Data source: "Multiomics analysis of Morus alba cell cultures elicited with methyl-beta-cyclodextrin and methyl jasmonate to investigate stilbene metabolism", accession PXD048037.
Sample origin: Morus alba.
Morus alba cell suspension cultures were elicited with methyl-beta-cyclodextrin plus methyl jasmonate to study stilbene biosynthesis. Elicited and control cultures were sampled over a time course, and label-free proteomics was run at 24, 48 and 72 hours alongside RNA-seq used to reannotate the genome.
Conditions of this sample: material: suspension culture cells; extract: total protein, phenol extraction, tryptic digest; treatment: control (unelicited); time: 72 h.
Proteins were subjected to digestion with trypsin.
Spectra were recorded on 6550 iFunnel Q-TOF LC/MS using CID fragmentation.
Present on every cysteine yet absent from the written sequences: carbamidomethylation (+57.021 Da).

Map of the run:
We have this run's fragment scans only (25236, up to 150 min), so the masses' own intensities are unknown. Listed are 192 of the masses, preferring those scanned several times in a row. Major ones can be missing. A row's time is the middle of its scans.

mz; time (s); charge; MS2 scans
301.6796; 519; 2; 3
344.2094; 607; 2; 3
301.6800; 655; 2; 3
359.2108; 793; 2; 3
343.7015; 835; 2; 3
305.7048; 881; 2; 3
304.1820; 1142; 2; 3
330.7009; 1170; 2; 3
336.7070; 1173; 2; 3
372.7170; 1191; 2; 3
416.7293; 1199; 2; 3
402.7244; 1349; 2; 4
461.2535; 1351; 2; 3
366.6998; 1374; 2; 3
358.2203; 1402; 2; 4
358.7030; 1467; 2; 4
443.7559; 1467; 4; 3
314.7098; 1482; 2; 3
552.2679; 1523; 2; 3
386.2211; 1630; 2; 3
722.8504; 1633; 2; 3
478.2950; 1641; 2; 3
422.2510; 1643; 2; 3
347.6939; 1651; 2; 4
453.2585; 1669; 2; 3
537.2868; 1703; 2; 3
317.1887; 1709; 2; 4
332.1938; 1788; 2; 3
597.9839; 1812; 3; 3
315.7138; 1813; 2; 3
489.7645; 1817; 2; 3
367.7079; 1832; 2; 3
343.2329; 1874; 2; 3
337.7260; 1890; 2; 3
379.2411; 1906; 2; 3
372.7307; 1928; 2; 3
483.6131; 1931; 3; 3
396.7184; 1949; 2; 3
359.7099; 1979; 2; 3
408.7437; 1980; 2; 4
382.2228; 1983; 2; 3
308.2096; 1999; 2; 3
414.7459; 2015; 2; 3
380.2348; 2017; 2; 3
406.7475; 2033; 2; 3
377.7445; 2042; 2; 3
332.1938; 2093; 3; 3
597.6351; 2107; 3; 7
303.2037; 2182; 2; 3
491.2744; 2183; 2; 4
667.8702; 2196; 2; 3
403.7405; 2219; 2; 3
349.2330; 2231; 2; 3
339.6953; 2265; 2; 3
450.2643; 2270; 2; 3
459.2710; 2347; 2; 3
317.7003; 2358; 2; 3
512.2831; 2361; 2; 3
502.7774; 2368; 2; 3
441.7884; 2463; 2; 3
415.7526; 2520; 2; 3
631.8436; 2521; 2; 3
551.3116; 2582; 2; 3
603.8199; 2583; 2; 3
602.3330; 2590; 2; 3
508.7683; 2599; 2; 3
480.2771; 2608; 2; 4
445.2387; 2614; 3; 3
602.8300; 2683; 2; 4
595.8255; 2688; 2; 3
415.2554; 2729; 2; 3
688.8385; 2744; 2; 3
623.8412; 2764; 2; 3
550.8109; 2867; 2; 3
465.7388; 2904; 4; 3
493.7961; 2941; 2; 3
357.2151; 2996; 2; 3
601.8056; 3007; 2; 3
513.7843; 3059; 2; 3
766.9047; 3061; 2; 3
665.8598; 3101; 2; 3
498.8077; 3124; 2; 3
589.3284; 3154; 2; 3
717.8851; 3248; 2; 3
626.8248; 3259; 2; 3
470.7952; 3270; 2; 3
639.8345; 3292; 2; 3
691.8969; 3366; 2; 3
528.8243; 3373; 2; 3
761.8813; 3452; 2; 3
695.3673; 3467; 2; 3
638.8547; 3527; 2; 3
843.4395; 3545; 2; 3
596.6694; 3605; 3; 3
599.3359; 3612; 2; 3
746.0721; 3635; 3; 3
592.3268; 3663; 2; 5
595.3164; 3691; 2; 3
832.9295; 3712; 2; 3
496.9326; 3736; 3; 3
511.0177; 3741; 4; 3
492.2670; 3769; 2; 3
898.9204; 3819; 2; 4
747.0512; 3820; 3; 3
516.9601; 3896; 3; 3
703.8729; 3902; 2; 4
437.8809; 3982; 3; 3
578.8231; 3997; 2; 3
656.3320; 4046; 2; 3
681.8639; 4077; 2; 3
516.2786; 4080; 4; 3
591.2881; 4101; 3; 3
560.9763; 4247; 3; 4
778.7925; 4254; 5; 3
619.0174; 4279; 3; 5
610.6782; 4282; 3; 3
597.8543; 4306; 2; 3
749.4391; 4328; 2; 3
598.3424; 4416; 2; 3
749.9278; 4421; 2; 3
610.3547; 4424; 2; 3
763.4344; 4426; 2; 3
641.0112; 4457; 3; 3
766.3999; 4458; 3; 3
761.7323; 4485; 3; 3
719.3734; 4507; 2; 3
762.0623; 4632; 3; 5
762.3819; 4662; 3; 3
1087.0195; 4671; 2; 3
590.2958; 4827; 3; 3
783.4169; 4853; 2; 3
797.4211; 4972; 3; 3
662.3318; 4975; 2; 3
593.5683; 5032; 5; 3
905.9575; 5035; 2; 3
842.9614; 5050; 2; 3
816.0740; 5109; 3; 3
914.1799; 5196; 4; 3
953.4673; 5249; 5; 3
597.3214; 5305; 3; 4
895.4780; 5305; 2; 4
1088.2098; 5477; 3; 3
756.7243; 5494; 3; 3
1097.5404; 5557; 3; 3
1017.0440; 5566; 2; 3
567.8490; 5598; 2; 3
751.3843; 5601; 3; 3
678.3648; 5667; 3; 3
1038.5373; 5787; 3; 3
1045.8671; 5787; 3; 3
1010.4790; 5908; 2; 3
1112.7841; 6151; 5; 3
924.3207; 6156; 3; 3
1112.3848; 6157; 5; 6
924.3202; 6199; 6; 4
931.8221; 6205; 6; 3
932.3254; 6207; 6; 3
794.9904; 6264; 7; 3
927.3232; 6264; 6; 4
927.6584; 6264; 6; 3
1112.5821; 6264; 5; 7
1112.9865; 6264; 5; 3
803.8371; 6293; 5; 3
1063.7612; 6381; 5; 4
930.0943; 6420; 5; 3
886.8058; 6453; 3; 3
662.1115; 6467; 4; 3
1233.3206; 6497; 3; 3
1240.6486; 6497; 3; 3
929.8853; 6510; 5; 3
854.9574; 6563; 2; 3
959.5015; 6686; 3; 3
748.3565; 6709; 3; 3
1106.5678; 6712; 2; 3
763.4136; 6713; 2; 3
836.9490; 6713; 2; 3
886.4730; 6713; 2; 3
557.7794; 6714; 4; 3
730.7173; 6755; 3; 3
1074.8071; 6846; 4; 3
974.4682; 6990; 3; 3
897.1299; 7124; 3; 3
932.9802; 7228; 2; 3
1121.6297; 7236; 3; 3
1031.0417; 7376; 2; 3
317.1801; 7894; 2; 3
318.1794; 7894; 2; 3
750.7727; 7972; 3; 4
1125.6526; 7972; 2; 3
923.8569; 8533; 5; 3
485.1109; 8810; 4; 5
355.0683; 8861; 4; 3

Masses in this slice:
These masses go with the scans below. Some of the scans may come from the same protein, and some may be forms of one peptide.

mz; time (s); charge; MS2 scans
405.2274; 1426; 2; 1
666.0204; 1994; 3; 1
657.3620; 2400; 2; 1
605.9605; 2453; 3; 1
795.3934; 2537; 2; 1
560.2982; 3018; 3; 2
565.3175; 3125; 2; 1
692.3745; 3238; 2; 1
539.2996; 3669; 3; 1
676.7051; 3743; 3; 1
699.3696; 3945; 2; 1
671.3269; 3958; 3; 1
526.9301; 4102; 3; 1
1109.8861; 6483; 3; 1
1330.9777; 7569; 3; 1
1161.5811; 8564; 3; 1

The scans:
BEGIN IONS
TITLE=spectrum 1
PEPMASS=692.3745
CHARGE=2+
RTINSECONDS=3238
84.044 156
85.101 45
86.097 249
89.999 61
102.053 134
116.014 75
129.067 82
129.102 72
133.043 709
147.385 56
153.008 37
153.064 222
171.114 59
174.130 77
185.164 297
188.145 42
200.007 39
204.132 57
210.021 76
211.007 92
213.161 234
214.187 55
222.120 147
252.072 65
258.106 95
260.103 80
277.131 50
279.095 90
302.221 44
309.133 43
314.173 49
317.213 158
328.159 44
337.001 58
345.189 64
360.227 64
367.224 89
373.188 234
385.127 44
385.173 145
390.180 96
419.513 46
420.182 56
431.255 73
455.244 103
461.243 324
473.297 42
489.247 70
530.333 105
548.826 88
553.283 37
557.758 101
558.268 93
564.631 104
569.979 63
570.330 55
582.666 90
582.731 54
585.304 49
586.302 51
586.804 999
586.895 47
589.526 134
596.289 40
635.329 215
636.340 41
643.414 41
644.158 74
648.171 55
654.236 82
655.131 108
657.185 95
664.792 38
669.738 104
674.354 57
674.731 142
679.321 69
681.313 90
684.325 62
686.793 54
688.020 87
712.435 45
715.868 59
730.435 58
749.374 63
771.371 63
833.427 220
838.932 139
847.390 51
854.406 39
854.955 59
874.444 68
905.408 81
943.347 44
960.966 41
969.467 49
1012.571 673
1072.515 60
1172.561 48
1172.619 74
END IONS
Labelled peaks: -
Possible sequences: no confident match

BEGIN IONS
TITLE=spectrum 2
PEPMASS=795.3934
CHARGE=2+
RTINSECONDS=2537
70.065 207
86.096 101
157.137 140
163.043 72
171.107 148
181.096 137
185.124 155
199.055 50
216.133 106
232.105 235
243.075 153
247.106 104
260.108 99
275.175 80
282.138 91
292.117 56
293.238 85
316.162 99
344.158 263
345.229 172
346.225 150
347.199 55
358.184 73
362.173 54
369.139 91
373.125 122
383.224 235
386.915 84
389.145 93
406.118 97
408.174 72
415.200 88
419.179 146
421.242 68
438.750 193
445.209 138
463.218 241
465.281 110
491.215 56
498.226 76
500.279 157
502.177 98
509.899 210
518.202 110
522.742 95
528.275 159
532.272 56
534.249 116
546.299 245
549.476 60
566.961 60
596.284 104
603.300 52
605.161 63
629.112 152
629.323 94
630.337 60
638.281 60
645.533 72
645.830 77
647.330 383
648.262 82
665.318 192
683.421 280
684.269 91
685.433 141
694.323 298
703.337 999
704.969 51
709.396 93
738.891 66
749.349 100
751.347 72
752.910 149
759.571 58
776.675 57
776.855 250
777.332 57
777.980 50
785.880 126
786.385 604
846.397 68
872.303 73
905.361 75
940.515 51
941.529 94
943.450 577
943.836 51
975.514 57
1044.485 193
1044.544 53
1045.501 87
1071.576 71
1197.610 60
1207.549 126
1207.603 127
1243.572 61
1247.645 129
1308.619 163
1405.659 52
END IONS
Labelled peaks: 347.199 is y(3) | 846.397 is y(8) | 943.450 is y(9) | 1044.485 is y(10) | 522.742 is y(10)++ | 1207.549 is y(11) | 1308.619 is y(12) | 1405.659 is y(13) | 703.337 is y(13)++ | 185.124 is b(2) | 383.224 is b(4) | 546.299 is b(5) | 647.330 is b(6) | 1243.572 is b(12) | 445.209 is y(4)-NH3 | 463.218 is y(9)-H2O++ | 694.323 is y(13)-H2O++ | 751.347 is y(14)-NH3++ | 528.275 is b(5)-H2O | 629.323 is b(6)-H2O | 786.385 is parent-H2O++ | 70.065 is immonium P | 86.096 is immonium L/I
Possible sequences:
- ALPTYTPESPADATR | secure
Protein: transketolase (L484_025582, W9RGS5, Morus notabilis)

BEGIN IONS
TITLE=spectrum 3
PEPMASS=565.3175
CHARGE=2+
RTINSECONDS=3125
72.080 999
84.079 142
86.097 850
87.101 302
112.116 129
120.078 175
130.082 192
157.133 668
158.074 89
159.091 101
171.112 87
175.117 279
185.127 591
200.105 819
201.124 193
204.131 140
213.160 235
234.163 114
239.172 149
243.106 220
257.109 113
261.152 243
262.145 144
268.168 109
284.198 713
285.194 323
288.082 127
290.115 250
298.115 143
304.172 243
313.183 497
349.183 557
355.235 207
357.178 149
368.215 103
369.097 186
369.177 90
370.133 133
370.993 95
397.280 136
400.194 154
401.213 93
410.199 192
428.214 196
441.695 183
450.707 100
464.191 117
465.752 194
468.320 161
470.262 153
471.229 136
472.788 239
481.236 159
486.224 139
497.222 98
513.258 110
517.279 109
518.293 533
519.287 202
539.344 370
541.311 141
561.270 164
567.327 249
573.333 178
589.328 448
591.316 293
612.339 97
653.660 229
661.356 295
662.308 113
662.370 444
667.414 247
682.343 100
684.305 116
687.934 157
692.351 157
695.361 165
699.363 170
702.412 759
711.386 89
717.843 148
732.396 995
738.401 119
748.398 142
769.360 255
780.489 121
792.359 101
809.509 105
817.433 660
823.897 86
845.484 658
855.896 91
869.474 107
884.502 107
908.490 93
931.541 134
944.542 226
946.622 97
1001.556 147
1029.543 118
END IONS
Labelled peaks: 204.131 is y(2) | 261.152 is y(3) | 518.293 is y(6) | 589.328 is y(7) | 702.412 is y(8) | 817.433 is y(9) | 1001.556 is y(11) | 200.105 is b(3) | 313.183 is b(4) | 428.214 is b(5) | 612.339 is b(7) | 699.363 is b(8) | 869.474 is b(10) | 410.199 is b(5)-H2O | 908.490 is b(11)-H2O | 357.178 is int(GALD) | 86.097 is immonium L/I
Possible sequences:
- AGALDLASGIGGK | secure
Protein: Methyltransferase (L484_004682, W9R4R7, Morus notabilis)
Likely also present: ALVIAAQLSSR (2+, m/z 564.84): 175.117 is y(1) | 185.127 is b(2) | 284.198 is b(3) | 349.183 is y(3) | 397.280 is b(4) | 468.320 is b(5) | 661.356 is y(6) | 667.414 is b(7) | 732.396 is y(7) | 780.489 is b(8) | 845.484 is y(8)

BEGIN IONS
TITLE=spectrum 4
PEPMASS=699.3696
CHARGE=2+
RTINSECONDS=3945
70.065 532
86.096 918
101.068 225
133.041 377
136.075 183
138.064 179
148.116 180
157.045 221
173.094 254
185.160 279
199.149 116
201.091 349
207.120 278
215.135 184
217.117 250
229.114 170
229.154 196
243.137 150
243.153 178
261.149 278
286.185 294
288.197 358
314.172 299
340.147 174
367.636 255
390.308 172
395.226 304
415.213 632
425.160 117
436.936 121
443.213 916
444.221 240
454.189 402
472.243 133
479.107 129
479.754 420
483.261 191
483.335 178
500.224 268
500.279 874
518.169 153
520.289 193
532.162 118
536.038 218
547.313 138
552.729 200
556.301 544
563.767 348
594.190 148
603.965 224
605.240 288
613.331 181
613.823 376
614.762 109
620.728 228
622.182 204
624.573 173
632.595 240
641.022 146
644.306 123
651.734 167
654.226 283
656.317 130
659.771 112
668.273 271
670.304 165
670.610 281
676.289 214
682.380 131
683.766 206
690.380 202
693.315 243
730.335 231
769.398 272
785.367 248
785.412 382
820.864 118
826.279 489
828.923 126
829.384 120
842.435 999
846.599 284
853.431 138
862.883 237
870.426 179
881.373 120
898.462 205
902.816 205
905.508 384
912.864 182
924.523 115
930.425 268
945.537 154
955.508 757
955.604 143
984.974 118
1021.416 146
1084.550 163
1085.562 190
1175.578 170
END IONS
Labelled peaks: 500.279 is y(4) | 785.412 is y(7) | 842.435 is y(8) | 955.508 is y(9) | 1084.550 is y(10) | 201.091 is b(2) | 314.172 is b(3) | 443.213 is b(4) | 556.301 is b(5) | 613.331 is b(6) | 785.367 is b(8) | 898.462 is b(9) | 483.261 is y(4)-NH3 | 173.094 is a(2) | 70.065 is immonium P | 86.096 is immonium L/I | 1085.562 is y(10) isotope
Possible sequences:
- AEIEIGDGLPDIR | secure
Protein: Methyltransferase (L484_004682, W9R4R7, Morus notabilis)

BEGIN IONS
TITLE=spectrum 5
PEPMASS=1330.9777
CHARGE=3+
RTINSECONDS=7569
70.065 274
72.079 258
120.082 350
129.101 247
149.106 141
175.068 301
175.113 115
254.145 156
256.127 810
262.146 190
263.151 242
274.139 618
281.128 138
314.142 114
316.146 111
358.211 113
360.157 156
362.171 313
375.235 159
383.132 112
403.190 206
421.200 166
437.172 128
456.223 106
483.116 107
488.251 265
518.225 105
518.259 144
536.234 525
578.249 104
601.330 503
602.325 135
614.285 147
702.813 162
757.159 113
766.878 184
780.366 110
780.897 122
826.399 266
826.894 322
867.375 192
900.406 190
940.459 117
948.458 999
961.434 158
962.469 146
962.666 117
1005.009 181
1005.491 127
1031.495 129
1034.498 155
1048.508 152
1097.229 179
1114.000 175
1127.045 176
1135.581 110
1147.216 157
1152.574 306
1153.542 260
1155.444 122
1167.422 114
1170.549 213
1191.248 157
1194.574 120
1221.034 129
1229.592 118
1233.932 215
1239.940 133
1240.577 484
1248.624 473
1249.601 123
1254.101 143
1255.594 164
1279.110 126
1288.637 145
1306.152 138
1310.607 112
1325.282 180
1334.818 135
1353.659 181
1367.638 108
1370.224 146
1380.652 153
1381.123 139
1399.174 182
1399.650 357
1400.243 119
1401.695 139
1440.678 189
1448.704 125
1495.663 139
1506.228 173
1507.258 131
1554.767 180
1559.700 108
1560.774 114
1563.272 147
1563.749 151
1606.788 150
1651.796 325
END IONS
Labelled peaks: 262.146 is y(2) | 375.235 is y(3) | 601.330 is y(5) | 1153.542 is y(11) | 1240.577 is y(12) | 1353.659 is y(13) | 1440.678 is y(14) | 1554.767 is y(15) | 1651.796 is y(16) | 826.399 is y(16)++ | 948.458 is y(18)++ | 1005.009 is y(19)++ | 1248.624 is y(23)++ | 1306.152 is y(24)++ | 1399.174 is y(25)++ | 1448.704 is y(26)++ | 1506.228 is y(27)++ | 175.068 is b(2) | 1495.663 is b(13) | 1170.549 is b(20)++ | 358.211 is y(3)-NH3 | 962.469 is y(9)-NH3 | 1048.508 is y(10)-H2O | 1310.607 is b(23)-H2O++ | 1367.638 is b(24)-NH3++ | 1325.282 is parent-NH3+++ | 360.157 is int(FDP) | 456.223 is int(PFPN) | 488.251 is int(DPFK) | 70.065 is immonium P | 72.079 is immonium V | 120.082 is immonium F | 826.894 is y(16)++ isotope
Possible sequences:
- SSAFDPFS[+27.9949]LDVWDPFKDIPFPNSLSSSGSSFPELSR | outside chance
- [+27.9949]-SSAFDPFSLDVWDPFKDIPFPNSLSSSGSSFPELSR | outside chance
- S[+27.9949]SAFDPFSLDVWDPFKDIPFPNSLSSSGSSFPELSR | outside chance
- SS[+27.9949]AFDPFSLDVWDPFKDIPFPNSLSSSGSSFPELSR | outside chance
Too few site-determining ions to place the modification firmly.
Protein: SHSP domain-containing protein (L484_006034, W9QP55, Morus notabilis), if the peptide is right

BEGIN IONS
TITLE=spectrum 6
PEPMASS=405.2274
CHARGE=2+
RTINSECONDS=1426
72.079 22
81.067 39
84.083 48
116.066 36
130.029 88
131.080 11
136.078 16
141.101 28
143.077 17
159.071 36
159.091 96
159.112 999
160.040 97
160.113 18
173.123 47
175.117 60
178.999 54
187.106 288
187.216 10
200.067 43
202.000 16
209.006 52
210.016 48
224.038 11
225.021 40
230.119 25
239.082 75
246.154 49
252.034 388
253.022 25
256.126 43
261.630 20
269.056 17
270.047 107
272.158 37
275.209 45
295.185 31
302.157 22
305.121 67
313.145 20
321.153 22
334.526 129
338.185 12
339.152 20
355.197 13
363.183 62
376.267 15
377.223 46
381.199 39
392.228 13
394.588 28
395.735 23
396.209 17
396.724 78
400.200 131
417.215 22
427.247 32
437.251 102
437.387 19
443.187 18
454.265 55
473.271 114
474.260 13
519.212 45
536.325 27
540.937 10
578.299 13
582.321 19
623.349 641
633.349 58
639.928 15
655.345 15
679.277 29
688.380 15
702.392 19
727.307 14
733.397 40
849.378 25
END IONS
Labelled peaks: 175.117 is y(1) | 338.185 is y(2) | 437.251 is y(3) | 536.325 is y(4) | 623.349 is y(5) | 187.106 is b(2) | 321.153 is y(2)-NH3 | 256.126 is b(3)-H2O | 355.197 is b(4)-H2O | 454.265 is b(5)-H2O | 159.112 is a(2) | 72.079 is immonium V | 136.078 is immonium Y
Possible sequences:
- SVSVVYR | probable
Protein: DNA repair RAD52-like protein (L484_012654, W9SK35, Morus notabilis)

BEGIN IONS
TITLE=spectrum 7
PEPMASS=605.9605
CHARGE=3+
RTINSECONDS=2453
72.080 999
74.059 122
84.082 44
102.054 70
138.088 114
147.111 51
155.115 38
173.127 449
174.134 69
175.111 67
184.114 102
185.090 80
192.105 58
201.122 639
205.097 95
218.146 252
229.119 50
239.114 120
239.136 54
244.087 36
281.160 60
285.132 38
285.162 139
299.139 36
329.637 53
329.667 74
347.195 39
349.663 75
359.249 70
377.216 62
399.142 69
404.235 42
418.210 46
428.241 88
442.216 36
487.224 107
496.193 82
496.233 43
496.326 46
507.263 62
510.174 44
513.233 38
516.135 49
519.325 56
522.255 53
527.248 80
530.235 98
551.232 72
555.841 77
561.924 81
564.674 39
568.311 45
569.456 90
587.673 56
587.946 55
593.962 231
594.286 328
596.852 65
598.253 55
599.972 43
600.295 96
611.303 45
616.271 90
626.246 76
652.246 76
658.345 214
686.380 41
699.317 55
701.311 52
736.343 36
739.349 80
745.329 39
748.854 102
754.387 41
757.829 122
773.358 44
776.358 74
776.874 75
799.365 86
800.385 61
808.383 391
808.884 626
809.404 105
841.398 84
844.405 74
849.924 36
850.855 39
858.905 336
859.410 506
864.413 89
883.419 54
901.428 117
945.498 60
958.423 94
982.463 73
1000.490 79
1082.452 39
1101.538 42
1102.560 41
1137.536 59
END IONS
Labelled peaks: 74.059 is a(1) | 205.097 is a(2) | 600.295 is parent-NH3+++ | 102.054 is immonium E
Possible sequences:
- TMEINPENPIMEELR | outside chance
Protein: Heat shock cognate protein 80 (L484_020213, W9RXY8, Morus notabilis), if the peptide is right

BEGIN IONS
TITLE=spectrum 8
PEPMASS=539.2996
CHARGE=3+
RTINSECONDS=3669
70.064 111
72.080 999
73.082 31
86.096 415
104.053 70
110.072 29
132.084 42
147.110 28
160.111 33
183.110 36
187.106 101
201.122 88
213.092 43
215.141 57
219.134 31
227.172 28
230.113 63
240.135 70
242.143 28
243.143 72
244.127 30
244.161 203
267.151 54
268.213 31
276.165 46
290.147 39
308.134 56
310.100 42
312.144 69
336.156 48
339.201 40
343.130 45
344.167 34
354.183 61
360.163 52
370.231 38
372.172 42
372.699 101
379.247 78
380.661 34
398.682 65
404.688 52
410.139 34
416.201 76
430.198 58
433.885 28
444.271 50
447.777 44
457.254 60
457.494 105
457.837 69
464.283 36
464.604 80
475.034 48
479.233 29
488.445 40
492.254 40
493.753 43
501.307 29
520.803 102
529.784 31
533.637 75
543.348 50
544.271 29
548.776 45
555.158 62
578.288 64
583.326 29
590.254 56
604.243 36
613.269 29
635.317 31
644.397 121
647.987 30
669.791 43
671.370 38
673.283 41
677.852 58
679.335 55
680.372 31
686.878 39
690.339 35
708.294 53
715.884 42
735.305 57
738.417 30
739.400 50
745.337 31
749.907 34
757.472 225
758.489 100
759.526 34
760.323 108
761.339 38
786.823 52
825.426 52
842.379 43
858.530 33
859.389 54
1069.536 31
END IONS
Labelled peaks: 147.110 is y(1) | 244.161 is y(2) | 444.271 is y(4) | 543.348 is y(5) | 644.397 is y(6) | 757.472 is y(7) | 379.247 is y(7)++ | 187.106 is b(2) | 760.323 is b(8) | 859.389 is b(9) | 370.231 is y(7)-H2O++ | 671.370 is y(13)-NH3++ | 749.907 is y(15)-H2O++ | 240.135 is b(3)-H2O | 842.379 is b(9)-NH3 | 183.110 is int(TV-H2O) | 201.122 is int(TV) | 230.113 is int(SAA) | 70.064 is immonium P | 72.080 is immonium V | 86.096 is immonium L/I | 104.053 is immonium M | 73.082 is immonium V isotope
Possible sequences:
- VSAAMENGVLTVTVPK | probable
Protein: SHSP domain-containing protein (L484_006034, W9QP55, Morus notabilis)

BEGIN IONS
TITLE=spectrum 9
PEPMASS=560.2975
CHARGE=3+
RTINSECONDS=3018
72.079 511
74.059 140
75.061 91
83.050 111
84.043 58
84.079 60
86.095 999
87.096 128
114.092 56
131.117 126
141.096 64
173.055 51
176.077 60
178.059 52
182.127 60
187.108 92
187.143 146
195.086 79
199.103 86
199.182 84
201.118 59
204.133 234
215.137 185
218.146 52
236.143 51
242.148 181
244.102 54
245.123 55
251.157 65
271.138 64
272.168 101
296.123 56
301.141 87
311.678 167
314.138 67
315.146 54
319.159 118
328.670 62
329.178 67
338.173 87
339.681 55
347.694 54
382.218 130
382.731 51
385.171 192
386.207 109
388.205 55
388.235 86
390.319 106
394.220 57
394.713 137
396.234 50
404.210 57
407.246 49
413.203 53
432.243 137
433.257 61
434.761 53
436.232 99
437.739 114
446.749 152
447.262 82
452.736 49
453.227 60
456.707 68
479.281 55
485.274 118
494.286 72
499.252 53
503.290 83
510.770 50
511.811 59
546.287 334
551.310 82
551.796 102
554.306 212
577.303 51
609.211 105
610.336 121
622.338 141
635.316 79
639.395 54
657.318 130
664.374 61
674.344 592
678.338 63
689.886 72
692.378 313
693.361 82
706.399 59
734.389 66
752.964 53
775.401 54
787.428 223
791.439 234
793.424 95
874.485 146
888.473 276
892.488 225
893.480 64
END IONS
Labelled peaks: -
Possible sequences: no peptide assigned

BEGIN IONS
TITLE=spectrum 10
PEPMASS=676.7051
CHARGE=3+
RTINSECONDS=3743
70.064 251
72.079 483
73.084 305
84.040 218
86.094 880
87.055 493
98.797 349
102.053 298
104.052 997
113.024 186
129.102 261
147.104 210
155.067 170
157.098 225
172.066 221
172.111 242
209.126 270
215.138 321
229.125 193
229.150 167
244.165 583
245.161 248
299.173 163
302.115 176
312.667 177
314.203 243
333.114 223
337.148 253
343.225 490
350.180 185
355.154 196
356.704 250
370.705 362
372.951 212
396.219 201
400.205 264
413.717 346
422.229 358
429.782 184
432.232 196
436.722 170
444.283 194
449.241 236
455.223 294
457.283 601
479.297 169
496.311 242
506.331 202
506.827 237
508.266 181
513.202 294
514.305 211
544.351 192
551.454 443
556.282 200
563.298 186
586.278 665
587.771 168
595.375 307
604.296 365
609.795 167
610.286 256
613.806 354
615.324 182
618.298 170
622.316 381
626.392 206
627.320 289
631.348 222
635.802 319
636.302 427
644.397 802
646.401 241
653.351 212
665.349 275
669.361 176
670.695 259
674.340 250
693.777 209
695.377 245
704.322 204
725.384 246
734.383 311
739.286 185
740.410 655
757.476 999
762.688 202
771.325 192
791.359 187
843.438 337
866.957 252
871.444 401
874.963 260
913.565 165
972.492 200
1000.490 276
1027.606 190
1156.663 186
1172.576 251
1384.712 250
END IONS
Labelled peaks: -
Possible sequences: not identified

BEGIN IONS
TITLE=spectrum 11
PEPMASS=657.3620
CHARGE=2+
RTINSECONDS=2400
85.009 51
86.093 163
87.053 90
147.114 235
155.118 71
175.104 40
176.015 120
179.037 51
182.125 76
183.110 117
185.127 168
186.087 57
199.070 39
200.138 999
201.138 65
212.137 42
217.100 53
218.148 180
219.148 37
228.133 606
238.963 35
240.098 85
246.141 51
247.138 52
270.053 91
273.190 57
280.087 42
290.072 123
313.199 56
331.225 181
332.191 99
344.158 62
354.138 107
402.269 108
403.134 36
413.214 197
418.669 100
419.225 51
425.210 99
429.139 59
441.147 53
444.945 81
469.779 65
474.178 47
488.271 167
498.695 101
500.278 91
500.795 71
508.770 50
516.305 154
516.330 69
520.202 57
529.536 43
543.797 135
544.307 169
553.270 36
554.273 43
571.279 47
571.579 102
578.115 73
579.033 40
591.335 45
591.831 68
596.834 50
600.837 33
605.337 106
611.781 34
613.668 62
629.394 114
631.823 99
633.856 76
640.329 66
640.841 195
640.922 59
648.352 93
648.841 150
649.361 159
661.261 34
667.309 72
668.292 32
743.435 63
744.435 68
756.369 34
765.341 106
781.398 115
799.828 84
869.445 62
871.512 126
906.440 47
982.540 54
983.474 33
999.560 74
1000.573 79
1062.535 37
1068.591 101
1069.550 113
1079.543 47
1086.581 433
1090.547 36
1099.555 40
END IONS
Labelled peaks: 147.114 is y(1) | 218.148 is y(2) | 402.269 is y(4) | 516.305 is y(5) | 629.394 is y(6) | 743.435 is y(7) | 999.560 is y(9) | 500.278 is y(9)++ | 1086.581 is y(10) | 543.797 is y(10)++ | 228.133 is b(2) | 571.279 is b(5) | 983.474 is b(9) | 1069.550 is y(10)-NH3 | 591.335 is y(11)-H2O++ | 425.210 is b(4)-H2O | 553.270 is b(5)-H2O | 667.309 is b(6)-H2O | 668.292 is b(6)-NH3 | 1079.543 is b(10)-NH3 | 87.053 is a(1) | 200.138 is a(2) | 648.352 is parent-H2O++ | 648.841 is parent-NH3++ | 185.127 is int(AL) | 186.087 is int(NA) | 413.214 is int(NLNA)
Possible sequences:
- NLSQQNLNALAK | secure
Protein: transketolase (L484_025582, W9RGS5, Morus notabilis)

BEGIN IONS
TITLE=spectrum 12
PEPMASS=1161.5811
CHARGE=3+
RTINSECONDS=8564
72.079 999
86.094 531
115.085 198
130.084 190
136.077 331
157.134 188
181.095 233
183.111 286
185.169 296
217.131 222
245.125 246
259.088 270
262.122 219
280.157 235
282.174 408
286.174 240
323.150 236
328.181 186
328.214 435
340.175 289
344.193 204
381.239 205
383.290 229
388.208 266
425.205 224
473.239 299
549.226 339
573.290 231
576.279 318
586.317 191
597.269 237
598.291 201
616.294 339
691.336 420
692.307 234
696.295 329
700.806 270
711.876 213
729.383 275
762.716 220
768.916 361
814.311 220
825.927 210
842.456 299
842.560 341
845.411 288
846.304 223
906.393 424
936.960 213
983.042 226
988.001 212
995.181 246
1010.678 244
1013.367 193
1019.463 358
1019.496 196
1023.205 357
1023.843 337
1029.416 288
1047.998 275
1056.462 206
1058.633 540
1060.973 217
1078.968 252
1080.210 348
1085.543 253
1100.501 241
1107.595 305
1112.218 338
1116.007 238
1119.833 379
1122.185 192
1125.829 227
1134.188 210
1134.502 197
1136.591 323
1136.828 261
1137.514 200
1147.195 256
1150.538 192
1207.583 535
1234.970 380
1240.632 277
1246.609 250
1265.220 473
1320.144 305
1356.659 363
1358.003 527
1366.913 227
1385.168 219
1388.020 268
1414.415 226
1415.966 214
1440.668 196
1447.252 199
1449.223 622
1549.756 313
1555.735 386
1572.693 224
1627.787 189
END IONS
Labelled peaks: 576.279 is y(4) | 906.393 is y(7) | 1019.496 is y(8) | 1572.693 is y(12) | 1150.538 is y(19)++ | 1320.144 is y(22)++ | 1449.223 is y(24)++ | 1627.787 is y(27)++ | 473.239 is b(4) | 586.317 is b(5) | 245.125 is y(2)-NH3 | 1440.668 is y(24)-NH3++ | 72.079 is immonium V | 86.094 is immonium L/I | 136.077 is immonium Y
Possible sequences:
- IDPFIEEILITAAHVTFYEFNIESNQWSR | probable
Protein: mRNA-decapping enzyme-like protein (L484_019175, W9R4Y7, Morus notabilis)

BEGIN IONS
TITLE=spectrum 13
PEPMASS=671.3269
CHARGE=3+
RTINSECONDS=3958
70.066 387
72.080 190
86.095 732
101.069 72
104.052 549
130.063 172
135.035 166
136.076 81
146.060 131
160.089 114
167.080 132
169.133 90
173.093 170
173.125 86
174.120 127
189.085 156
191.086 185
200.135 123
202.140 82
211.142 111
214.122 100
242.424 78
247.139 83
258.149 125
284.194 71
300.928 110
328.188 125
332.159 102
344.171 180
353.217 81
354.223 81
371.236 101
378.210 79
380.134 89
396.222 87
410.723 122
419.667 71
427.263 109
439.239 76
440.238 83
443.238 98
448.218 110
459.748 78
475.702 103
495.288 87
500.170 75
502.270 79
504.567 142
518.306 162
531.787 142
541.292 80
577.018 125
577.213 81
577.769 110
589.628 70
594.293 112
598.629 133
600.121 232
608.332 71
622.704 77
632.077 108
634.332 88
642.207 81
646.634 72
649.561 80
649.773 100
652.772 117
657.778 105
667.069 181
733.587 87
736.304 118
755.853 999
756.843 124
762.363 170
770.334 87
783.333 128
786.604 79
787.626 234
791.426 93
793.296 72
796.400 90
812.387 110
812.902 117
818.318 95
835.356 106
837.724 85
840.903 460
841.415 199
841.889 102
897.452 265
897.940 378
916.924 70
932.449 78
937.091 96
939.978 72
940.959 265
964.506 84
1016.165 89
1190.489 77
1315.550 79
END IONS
Labelled peaks: -
Possible sequences: unidentified

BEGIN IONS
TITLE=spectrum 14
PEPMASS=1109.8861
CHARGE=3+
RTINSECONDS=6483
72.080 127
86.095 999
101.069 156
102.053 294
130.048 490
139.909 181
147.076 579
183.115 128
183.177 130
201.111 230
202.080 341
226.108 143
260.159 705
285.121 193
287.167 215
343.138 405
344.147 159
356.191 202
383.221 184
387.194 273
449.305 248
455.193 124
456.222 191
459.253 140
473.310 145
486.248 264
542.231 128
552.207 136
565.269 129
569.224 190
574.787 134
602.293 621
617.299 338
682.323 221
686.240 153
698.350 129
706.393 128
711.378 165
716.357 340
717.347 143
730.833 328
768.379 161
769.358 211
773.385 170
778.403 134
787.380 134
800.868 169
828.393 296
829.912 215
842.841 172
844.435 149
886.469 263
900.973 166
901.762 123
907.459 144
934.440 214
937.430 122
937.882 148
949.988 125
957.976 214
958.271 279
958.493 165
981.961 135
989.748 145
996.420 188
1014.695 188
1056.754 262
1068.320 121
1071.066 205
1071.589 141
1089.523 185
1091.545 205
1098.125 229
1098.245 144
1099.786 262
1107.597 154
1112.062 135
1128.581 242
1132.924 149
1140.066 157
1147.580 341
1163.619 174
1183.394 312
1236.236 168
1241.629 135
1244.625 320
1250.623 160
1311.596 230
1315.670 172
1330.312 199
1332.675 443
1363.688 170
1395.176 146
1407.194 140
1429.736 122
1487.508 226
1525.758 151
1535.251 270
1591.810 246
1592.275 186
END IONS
Labelled peaks: 147.076 is y(1) | 260.159 is y(2) | 602.293 is y(5) | 828.393 is y(7) | 1147.580 is b(9) | 1244.625 is b(10) | 787.380 is b(13)++ | 957.976 is b(16)++ | 1071.066 is b(18)++ | 1163.619 is b(20)++ | 1250.623 is b(22)++ | 1363.688 is b(24)++ | 130.048 is y(1)-NH3 | 356.191 is y(3)-H2O | 1241.629 is b(22)-H2O++ | 1525.758 is b(27)-H2O++ | 455.193 is int(PEPM) | 682.323 is int(PEPMNI) | 86.095 is immonium L/I
Possible sequences:
- LPLWHEELEPQNSLLDILNASSPEPMNIQ | probable
Protein: Proteasome subunit beta (L484_019878, W9S9W3, Morus notabilis)

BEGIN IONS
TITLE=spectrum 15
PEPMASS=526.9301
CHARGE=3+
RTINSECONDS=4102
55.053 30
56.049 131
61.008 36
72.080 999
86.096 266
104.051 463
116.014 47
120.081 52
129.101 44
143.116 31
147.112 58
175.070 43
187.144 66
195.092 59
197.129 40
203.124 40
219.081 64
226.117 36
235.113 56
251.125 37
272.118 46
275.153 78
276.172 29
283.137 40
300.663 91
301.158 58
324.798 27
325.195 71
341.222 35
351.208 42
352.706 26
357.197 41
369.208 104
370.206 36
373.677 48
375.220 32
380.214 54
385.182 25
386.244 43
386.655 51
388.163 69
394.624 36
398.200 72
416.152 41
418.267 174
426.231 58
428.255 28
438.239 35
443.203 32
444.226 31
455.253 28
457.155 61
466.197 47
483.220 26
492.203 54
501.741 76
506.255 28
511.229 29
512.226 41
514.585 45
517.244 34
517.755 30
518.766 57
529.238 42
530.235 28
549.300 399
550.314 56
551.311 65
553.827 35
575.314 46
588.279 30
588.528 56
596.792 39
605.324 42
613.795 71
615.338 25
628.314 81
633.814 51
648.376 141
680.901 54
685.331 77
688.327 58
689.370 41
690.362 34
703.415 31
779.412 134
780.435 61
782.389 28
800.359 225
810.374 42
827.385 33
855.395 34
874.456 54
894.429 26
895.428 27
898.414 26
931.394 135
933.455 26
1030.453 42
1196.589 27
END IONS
Labelled peaks: 147.112 is y(1) | 418.267 is y(4) | 549.300 is y(5) | 275.153 is y(5)++ | 648.376 is y(6) | 779.412 is y(7) | 894.429 is y(8) | 369.208 is b(4) | 529.238 is b(5) | 628.314 is b(6) | 685.331 is b(7) | 800.359 is b(8) | 931.394 is b(9) | 1030.453 is b(10) | 129.101 is y(1)-H2O | 933.455 is y(9)-H2O | 517.244 is y(10)-NH3++ | 596.792 is y(11)-H2O++ | 351.208 is b(4)-H2O | 511.229 is b(5)-H2O | 388.163 is int(ACVG) | 72.080 is immonium V | 86.096 is immonium L/I | 104.051 is immonium M | 895.428 is y(8) isotope
Possible sequences:
- LPSACVGDMVMATVK | secure
Protein: 60S ribosomal protein L23 (L484_005704, W9QQ03, Morus notabilis)

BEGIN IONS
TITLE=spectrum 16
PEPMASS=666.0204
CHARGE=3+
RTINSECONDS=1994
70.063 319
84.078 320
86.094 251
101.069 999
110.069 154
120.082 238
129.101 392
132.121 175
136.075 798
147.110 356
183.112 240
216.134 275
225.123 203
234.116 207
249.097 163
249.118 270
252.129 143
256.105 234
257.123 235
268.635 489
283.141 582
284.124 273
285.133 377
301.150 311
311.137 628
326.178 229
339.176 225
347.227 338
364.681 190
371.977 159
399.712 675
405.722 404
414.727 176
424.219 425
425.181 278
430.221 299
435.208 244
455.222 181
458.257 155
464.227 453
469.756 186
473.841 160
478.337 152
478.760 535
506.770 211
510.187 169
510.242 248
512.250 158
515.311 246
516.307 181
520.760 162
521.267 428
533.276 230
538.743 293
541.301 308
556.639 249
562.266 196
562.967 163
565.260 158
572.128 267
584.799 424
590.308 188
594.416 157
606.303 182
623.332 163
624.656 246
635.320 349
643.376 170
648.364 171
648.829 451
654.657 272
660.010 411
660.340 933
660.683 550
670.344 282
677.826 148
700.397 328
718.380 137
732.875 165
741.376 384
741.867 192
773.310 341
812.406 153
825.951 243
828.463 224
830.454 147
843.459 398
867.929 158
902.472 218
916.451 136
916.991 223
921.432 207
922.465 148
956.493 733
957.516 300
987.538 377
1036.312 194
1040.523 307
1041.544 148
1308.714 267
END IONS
Labelled peaks: 347.227 is y(3) | 515.311 is y(5) | 643.376 is y(6) | 700.397 is y(7) | 828.463 is y(8) | 414.727 is y(8)++ | 478.760 is y(9)++ | 718.380 is y(13)++ | 843.459 is y(15)++ | 916.991 is y(16)++ | 311.137 is b(2) | 424.219 is b(3) | 464.227 is b(7)++ | 1040.523 is b(8) | 520.760 is b(8)++ | 584.799 is b(9)++ | 648.829 is b(10)++ | 741.376 is b(12)++ | 129.101 is y(1)-H2O | 405.722 is y(8)-H2O++ | 469.756 is y(9)-H2O++ | 455.222 is b(7)-H2O++ | 512.250 is b(8)-NH3++ | 916.451 is b(16)-H2O++ | 283.141 is a(2) | 660.010 is parent-H2O+++ | 660.340 is parent-NH3+++ | 70.063 is immonium P | 86.094 is immonium L/I | 101.069 is immonium Q | 110.069 is immonium H | 120.082 is immonium F | 136.075 is immonium Y
Possible sequences:
- YFLHQHTIQQGQPATVK | secure
Protein: Proteasome subunit beta (L484_019878, W9S9W3, Morus notabilis)

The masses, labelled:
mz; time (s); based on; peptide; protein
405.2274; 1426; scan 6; SVSVVYR; DNA repair RAD52-like protein (W9SK35)
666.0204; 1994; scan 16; YFLHQHTIQQGQPATVK; Proteasome subunit beta (W9S9W3)
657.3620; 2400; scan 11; NLSQQNLNALAK; transketolase (W9RGS5)
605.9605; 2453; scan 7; TMEINPENPIMEELR (only a guess); Heat shock cognate protein 80 (W9RXY8), if the peptide is right
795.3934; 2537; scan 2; ALPTYTPESPADATR; transketolase (W9RGS5)
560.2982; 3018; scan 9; unknown; -
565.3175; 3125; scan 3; AGALDLASGIGGK; Methyltransferase (W9R4R7)
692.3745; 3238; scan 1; unknown; -
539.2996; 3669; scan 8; VSAAMENGVLTVTVPK; SHSP domain-containing protein (W9QP55)
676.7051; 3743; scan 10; unknown; -
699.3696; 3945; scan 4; AEIEIGDGLPDIR; Methyltransferase (W9R4R7)
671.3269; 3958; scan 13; unknown; -
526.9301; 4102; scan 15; LPSACVGDMVMATVK; 60S ribosomal protein L23 (W9QQ03)
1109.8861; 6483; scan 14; LPLWHEELEPQNSLLDILNASSPEPMNIQ; Proteasome subunit beta (W9S9W3)
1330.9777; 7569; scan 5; SSAFDPFS[+27.9949]LDVWDPFKDIPFPNSLSSSGSSFPELSR (only a guess); SHSP domain-containing protein (W9QP55), if the peptide is right
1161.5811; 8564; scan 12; IDPFIEEILITAAHVTFYEFNIESNQWSR; mRNA-decapping enzyme-like protein (W9R4Y7)

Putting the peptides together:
- Scans 2 and 11: 2 peptides of transketolase (L484_025582, W9RGS5, Morus notabilis). These scans cover residues 425-451 of its 746 residues.
- Scans 3 and 4: 2 peptides of Methyltransferase (L484_004682, W9R4R7, Morus notabilis). These scans cover residues 150-162 and 381-393 of its 483 residues.
- Scans 14 and 16: 2 peptides of Proteasome subunit beta (L484_019878, W9S9W3, Morus notabilis). These scans cover residues 77-93 and 217-245 of its 245 residues.